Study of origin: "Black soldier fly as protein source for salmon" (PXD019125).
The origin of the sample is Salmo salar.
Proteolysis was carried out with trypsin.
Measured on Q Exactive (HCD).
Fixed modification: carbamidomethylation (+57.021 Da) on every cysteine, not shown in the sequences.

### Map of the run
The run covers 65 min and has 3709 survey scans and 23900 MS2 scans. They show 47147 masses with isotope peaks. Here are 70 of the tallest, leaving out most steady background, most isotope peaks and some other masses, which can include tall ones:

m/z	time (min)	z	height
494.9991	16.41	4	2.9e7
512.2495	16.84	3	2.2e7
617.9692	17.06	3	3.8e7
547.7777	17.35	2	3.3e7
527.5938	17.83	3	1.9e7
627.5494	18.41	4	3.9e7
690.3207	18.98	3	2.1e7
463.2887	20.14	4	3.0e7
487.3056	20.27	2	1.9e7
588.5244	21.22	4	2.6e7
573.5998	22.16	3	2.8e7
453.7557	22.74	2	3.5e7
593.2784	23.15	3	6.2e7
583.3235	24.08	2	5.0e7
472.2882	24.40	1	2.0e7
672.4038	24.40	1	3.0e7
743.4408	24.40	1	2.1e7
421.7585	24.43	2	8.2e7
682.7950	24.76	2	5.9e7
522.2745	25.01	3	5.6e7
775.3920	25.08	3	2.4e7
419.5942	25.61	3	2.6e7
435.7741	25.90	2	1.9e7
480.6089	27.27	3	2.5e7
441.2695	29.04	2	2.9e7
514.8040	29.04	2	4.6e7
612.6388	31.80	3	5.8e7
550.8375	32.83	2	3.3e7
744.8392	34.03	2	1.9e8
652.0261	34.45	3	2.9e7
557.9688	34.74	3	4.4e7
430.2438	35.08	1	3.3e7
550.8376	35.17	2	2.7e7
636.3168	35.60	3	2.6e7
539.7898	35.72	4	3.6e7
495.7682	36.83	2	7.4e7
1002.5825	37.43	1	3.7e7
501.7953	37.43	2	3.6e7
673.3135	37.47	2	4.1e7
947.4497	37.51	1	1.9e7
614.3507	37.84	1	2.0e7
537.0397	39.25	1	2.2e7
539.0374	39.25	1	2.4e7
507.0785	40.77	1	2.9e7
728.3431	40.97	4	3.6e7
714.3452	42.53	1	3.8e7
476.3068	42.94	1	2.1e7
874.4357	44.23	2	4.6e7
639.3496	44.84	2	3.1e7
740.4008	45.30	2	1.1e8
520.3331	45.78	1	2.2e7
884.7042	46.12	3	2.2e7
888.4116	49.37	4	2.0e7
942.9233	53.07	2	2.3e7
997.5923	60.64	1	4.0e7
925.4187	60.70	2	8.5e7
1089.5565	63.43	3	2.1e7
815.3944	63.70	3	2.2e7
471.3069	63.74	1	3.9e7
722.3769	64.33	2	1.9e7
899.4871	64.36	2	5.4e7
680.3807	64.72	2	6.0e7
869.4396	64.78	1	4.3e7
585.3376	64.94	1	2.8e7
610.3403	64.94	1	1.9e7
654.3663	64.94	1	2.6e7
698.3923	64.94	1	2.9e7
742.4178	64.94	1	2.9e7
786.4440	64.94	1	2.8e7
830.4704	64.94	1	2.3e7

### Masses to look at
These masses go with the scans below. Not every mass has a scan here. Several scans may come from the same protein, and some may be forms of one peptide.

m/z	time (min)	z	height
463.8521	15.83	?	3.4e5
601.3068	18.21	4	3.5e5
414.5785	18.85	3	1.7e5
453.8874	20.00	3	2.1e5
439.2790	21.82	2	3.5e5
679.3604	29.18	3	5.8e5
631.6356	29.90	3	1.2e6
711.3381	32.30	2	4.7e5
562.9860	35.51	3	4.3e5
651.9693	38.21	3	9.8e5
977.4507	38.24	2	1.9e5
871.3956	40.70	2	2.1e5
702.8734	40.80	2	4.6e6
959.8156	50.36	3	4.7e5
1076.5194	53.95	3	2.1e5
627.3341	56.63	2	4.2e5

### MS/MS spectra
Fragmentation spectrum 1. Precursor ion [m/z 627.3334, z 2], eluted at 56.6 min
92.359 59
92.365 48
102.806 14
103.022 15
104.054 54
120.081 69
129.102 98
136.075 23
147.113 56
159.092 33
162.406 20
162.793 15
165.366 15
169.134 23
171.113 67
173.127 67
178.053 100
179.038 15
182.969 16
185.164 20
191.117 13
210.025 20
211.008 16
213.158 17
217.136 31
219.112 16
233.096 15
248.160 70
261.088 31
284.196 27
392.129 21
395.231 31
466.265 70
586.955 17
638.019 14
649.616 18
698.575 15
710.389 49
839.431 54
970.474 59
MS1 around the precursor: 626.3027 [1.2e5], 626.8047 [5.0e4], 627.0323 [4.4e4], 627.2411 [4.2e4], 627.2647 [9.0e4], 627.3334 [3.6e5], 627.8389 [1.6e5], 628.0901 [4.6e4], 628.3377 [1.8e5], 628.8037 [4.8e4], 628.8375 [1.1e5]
Peak annotations:
- y(1)-18, 129.10
- y(4), 466.27
- y(2), 248.16
- imm(F), 120.08
- b(2), 171.11
- y(8), 970.47
- y(1), 147.11
- y(7), 839.43
- imm(M), 104.05
- y(6), 710.39
- y(3), 395.23
- int ME, 261.09
- b(3), 284.20
- int MEM, 392.13
- int AF, 219.11
- int ME-28, 233.10
- int AF-28, 191.12
Suggested sequence: LGLMEMIAFTK [confident]

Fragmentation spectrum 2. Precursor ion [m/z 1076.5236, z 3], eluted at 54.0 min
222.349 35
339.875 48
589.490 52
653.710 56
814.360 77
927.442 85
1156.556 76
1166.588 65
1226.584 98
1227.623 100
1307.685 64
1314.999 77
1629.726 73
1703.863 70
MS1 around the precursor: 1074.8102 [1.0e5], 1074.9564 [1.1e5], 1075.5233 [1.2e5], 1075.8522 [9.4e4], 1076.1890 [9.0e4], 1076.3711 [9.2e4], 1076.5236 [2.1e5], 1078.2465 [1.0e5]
Peak annotations:
- y(11), 1226.58
- y(8), 927.44
- y(7), 814.36
- y(15), 1629.73
Suggested sequence: LFCKGQVSSVTFLESCGVADLITTCYGGR isolated at M+2 [possible]

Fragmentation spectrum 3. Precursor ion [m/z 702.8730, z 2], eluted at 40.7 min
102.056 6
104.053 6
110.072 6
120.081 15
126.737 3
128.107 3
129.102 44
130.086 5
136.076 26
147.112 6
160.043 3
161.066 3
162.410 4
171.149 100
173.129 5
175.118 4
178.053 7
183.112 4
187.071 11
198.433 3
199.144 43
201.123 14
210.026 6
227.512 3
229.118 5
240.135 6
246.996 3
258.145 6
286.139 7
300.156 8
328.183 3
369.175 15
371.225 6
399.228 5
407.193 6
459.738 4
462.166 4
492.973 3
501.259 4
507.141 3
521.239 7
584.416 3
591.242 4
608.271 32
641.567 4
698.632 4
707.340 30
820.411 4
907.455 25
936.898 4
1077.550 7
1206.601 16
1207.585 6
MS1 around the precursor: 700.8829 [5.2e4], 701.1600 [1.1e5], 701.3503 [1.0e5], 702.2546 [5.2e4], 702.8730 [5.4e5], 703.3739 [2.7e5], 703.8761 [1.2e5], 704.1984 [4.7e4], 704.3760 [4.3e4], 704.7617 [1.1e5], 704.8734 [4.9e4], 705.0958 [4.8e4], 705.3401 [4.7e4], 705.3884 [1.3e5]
Peak annotations:
- a(2), 171.15
- y(1)-18, 129.10
- b(2), 199.14
- y(5), 608.27
- y(6), 707.34
- y(8), 907.46
- y(11), 1206.60
- int LS, 201.12
- int EG, 187.07
- int EGL, 300.16
- y(10), 1077.55
- int VEG, 286.14
- y(4), 521.24
- y(1), 147.11
- imm(E), 102.06
- y(2)-18, 258.15
- y(3), 407.19
- imm(M), 104.05
- int LS-28, 173.13
- int VE, 229.12
- y(1)-17, 130.09
- y(7), 820.41
- int LS-18, 183.11
- int SNME, 462.17
- y(5)-17, 591.24
- b(3), 328.18
Suggested sequence: VVEGLSIVSNMEK [confident]

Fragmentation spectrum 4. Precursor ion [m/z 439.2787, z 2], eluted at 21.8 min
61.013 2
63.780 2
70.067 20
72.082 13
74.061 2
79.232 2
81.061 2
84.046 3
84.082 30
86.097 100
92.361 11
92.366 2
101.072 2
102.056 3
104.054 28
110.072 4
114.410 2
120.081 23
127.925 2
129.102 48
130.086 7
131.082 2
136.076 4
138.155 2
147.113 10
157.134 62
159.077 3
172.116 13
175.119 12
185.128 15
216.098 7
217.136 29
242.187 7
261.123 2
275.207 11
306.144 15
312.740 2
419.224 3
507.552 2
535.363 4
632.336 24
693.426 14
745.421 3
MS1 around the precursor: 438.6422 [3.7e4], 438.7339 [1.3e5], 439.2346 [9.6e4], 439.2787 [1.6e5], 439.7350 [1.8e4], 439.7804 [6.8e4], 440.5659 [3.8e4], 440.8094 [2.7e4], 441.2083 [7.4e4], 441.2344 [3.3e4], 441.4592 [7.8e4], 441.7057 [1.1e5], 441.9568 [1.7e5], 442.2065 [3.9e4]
Peak annotations:
- imm(L/I), 86.10
- a(2), 157.13
- y(1)-18, 129.10
- imm(K-17), 84.08
- imm(F), 120.08
- int SAF, 306.14
- b(2), 185.13
- y(6), 693.43
- y(2), 275.21
- y(1), 147.11
- int LK, 242.19
- y(1)-17, 130.09
- y(4), 535.36
- int SA, 159.08
- int SA-28, 131.08
Suggested sequence: ALSAFLKK [possible]

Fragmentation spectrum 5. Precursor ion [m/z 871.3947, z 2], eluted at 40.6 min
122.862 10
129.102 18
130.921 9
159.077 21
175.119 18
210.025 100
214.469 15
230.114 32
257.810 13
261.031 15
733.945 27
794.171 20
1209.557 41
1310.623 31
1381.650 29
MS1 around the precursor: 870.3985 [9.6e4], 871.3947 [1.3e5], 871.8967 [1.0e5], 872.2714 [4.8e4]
Peak annotations:
- y(10), 1209.56
- b(3), 230.11
- y(12), 1381.65
- b(2), 159.08
- y(1), 175.12
Suggested sequence: SAAMATGCEVELEFAR [probable]

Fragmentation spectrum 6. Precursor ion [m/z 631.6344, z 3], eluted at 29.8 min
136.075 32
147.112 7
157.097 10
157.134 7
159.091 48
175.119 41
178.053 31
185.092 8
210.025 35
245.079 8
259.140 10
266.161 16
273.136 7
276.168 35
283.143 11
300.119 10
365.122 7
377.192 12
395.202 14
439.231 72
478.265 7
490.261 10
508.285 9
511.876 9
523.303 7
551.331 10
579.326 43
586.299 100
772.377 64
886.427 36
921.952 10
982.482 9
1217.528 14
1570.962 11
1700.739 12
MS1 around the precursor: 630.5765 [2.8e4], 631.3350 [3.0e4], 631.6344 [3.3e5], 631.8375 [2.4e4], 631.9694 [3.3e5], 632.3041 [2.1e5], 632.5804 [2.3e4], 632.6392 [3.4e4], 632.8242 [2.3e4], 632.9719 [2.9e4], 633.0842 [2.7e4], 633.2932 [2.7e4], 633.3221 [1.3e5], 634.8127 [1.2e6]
Peak annotations:
- y(4), 586.30
- y(3), 439.23
- y(5), 772.38
- imm(W), 159.09
- b(5), 579.33
- y(1), 175.12
- y(6), 886.43
- y(2), 276.17
- imm(Y), 136.08
- b(2), 266.16
- y(9), 1217.53
- b(3), 395.20
- b(3)-18, 377.19
- int PSD, 300.12
- y(2)-17, 259.14
- a(5), 551.33
- int PS-28, 157.10
- b(4), 508.29
- int PS, 185.09
- int DE, 245.08
Suggested sequence: HKELAPSDENWFYTR [confident]

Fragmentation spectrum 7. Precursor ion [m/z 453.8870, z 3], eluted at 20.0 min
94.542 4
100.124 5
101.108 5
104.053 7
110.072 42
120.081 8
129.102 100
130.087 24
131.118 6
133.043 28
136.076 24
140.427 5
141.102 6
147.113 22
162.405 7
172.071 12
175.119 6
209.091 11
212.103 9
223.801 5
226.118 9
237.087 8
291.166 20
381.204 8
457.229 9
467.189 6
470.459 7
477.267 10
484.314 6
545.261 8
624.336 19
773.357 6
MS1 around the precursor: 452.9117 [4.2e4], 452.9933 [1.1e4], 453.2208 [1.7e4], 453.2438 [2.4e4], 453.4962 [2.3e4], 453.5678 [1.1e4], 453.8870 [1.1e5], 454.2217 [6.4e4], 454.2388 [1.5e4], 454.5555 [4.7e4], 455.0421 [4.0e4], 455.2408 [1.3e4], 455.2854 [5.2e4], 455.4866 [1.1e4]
Peak annotations:
- y(1)-18, 129.10
- imm(H), 110.07
- imm(C(cam)), 133.04
- y(1)-17, 130.09
- y(1), 147.11
- y(3), 291.17
- y(6), 624.34
- b(2), 172.07
- y(5), 477.27
- imm(F), 120.08
- y(7)^2+, 381.20
- y(10)^2+, 545.26
- imm(K), 101.11
Suggested sequence: NGVCPAHFSVGSK [confident]

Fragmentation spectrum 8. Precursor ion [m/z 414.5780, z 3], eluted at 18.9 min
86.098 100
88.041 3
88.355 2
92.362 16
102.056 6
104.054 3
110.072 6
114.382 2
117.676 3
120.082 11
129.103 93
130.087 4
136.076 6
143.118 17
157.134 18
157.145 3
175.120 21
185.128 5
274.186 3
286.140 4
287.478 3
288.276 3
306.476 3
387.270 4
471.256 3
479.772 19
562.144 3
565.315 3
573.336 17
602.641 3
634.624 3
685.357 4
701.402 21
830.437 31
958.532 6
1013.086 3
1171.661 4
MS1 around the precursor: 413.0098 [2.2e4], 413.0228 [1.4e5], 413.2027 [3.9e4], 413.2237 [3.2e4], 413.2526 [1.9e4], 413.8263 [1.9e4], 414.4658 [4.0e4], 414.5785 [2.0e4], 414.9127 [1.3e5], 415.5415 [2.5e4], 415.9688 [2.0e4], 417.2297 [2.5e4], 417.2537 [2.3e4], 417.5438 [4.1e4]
Peak annotations:
- imm(L/I), 86.10
- y(7), 830.44
- y(6), 701.40
- y(1), 175.12
- y(8)^2+, 479.77
- a(2), 157.13
- y(5), 573.34
- imm(E), 102.06
- y(8), 958.53
- b(2), 185.13
- y(3), 387.27
- y(2), 274.19
- y(8)-17^2+, 471.26
Suggested sequence: LAVKEQGELVR [confident]

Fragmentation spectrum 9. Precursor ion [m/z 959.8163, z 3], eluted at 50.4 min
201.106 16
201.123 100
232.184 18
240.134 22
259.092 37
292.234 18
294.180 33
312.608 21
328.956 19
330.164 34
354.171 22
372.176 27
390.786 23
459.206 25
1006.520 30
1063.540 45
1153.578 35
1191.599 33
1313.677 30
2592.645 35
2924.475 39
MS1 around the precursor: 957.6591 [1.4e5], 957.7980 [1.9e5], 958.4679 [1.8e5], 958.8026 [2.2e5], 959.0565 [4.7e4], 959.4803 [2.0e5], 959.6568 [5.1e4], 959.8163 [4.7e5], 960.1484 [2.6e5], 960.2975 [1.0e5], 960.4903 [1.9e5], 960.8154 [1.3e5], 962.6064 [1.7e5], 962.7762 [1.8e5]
Peak annotations:
- b(2), 201.12
- y(10), 1063.54
- int EE, 259.09
- b(3), 330.16
- y(11), 1191.60
- y(2), 294.18
- y(9), 1006.52
- int IEE, 372.18
- b(4), 459.21
Suggested sequence: SIEELEAEMLNGQKLQGPQTSAEVFK isolated at M+1 [likely]; SIEELEAEMLN(+0.98)GQKLQGPQTSAEVFK [unlikely]
The extra dalton could be deamidation or an isotope peak.

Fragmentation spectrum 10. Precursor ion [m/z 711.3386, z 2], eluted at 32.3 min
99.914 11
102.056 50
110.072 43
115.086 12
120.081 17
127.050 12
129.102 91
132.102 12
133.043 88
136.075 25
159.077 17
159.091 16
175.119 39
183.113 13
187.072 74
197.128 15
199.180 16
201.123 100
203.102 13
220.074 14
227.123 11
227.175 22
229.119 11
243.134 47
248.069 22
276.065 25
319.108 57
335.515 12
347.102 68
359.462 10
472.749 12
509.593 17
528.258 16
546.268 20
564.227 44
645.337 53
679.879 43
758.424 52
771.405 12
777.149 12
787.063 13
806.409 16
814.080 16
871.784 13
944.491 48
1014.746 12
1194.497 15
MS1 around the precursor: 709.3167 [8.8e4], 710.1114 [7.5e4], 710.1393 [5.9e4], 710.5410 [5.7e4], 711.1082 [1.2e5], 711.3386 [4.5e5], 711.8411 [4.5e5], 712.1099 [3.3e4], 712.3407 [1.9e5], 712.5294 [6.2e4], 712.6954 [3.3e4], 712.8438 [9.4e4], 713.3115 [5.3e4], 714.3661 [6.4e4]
Peak annotations:
- a(1), 133.04
- int ADC, 347.10
- b(3), 319.11
- b(6), 645.34
- b(7), 758.42
- imm(E), 102.06
- b(9), 944.49
- y(2)-18, 243.13
- b(2), 248.07
- b(5), 546.27
- b(5)-18, 528.26
- a(2), 220.07
- b(9)^2+, 472.75
- y(1), 132.10
Suggested sequence: CSAKVVIADCGEL [confident]

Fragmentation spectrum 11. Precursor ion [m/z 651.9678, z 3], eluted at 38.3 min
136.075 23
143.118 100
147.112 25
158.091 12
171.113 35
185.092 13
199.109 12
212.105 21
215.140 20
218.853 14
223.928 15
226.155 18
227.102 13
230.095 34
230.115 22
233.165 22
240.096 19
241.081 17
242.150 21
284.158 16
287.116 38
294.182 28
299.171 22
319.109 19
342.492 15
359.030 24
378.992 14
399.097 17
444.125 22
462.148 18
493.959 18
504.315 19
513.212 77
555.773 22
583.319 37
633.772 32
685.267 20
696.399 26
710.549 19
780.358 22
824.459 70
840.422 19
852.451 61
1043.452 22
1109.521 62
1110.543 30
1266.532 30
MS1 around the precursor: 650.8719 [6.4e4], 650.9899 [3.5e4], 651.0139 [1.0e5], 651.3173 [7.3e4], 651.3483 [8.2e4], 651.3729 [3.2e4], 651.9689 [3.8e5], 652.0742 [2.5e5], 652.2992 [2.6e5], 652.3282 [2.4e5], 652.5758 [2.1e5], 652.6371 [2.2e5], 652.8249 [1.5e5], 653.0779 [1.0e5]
Peak annotations:
- a(2), 143.12
- y(4), 513.21
- y(2), 287.12
- b(2), 171.11
- y(10)^2+, 633.77
- y(10), 1266.53
- b(3), 299.17
Suggested sequence: AVQEFITCLQNHPEHM [probable]

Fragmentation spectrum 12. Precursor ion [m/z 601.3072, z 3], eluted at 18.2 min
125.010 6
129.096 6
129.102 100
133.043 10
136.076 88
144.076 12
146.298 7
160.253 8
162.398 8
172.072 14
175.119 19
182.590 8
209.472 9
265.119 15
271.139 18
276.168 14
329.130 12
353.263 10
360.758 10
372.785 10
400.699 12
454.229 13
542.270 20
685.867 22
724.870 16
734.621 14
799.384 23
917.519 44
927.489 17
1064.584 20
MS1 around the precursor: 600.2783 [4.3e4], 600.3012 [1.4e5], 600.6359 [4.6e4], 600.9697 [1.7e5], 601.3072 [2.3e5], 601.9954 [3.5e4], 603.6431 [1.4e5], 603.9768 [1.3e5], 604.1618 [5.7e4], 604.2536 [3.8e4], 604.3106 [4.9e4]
Peak annotations:
- y(9), 917.52
- y(10), 1064.58
- y(1), 175.12
- b(3), 271.14
- b(2), 172.07
- a(2), 144.08
- int CPA, 329.13
- imm(C(cam)), 133.04
Suggested sequence: NGVCPAHFSVGSKNVAR isolated at M+2 [probable]

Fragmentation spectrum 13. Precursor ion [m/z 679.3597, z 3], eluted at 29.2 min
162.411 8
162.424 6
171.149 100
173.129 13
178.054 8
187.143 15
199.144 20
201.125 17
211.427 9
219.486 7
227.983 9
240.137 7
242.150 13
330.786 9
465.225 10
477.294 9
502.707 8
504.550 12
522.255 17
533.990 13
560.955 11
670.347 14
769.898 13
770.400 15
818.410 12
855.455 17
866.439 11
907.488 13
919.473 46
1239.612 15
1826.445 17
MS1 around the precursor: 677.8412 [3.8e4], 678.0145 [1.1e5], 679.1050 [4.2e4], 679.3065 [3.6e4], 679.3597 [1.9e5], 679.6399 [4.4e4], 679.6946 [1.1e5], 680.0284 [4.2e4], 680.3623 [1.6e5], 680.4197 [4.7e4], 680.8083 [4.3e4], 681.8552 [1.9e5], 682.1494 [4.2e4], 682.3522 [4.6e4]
Peak annotations:
- a(2), 171.15
- y(18)^2+, 919.47
- b(2), 199.14
- y(6), 522.26
- int LS, 201.13
- y(15)^2+ isotope, 770.40
- y(12), 1239.61
- y(9), 907.49
- int LS-28, 173.13
- y(15)^2+, 769.90
Suggested sequence: VVEGLSIVSNMEKKGSSSGK [probable]

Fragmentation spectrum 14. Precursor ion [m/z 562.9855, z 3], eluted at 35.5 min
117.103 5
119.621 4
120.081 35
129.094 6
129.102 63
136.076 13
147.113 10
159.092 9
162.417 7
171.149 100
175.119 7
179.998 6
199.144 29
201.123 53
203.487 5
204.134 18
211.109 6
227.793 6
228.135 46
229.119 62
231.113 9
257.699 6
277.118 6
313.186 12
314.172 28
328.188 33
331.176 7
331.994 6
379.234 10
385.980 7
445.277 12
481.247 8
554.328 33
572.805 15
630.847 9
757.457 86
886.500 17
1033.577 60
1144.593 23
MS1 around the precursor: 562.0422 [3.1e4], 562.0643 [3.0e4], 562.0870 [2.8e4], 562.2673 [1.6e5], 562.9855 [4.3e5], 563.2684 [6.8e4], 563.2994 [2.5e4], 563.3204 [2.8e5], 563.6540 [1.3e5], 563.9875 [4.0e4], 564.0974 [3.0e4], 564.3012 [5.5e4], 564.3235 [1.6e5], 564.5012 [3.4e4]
Peak annotations:
- a(2), 171.15
- y(8), 757.46
- y(1)-18, 129.10
- int DI, 229.12
- y(10), 1033.58
- int DI-28, 201.12
- int VQ, 228.14
- imm(F), 120.08
- int VDI, 328.19
- int PSKGAI, 554.33
- b(2), 199.14
- b(3), 314.17
- y(11)-17, 1144.59
- y(2), 204.13
- y(9), 886.50
- y(11)-17^2+, 572.81
- y(5), 445.28
- int PSK, 313.19
- y(8)^2+, 379.23
- y(1), 147.11
- y(12)^2+, 630.85
- int FE, 277.12
Suggested sequence: VVDIVQFEPSKGAIGK [confident]

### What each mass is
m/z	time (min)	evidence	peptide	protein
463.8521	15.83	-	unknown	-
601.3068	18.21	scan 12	NGVCPAHFSVGSKNVAR isolated at M+2	RS19
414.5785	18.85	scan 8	LAVKEQGELVR	gars1
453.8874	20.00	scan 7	NGVCPAHFSVGSK	RS19
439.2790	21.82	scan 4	ALSAFLKK (uncertain)	RS19, if the peptide is right
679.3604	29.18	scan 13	VVEGLSIVSNMEKKGSSSGK	PPIA
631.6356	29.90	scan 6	HKELAPSDENWFYTR	RS19
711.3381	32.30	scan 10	CSAKVVIADCGEL	PPIA
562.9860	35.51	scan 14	VVDIVQFEPSKGAIGK	gars1
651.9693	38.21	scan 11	AVQEFITCLQNHPEHM	Glycerol-3-phosphate dehydrogenase [NAD(+)] (A0A1S3MRP2)
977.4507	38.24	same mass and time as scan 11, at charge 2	AVQEFITCLQNHPEHM	Glycerol-3-phosphate dehydrogenase [NAD(+)] (A0A1S3MRP2)
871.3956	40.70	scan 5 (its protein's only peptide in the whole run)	SAAMATGCEVELEFAR	Peptidase M20 domain-containing protein 2 (A0A1S3S7W2) (rests on one peptide)
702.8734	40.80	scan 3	VVEGLSIVSNMEK	PPIA
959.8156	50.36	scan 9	SIEELEAEMLNGQKLQGPQTSAEVFK isolated at M+1 (uncertain)	Glycerol-3-phosphate dehydrogenase [NAD(+)] (A0A1S3MRP2)
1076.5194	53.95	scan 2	LFCKGQVSSVTFLESCGVADLITTCYGGR isolated at M+2 (uncertain)	Glycerol-3-phosphate dehydrogenase [NAD(+)] (A0A1S3MRP2), if the peptide is right
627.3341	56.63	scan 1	LGLMEMIAFTK	Glycerol-3-phosphate dehydrogenase [NAD(+)] (A0A1S3MRP2)

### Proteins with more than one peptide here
- Scans 1, 9 and 11: 3 peptides of Glycerol-3-phosphate dehydrogenase [NAD(+)] (LOC106574437, A0A1S3MRP2). These scans cover residues 230-240, 283-308 and 334-349 of its 349 residues. Scan 2 may belong here too.
- Scans 3, 10 and 13: 3 peptides of Peptidyl-prolyl cis-trans isomerase (PPIA, B9EPT4). These scans cover residues 132-164 of its 164 residues.
- Scans 6, 7 and 12: 3 peptides of Small ribosomal subunit protein eS19 (RS19, C0H7C4). These scans cover residues 42-56 and 85-101 of its 152 residues. Scan 4 may belong here too.
- Scans 8 and 14: 2 peptides of Glycine--tRNA ligase (gars1, A0ABM3DJ44). These scans cover residues 78-88 and 500-515 of its 748 residues.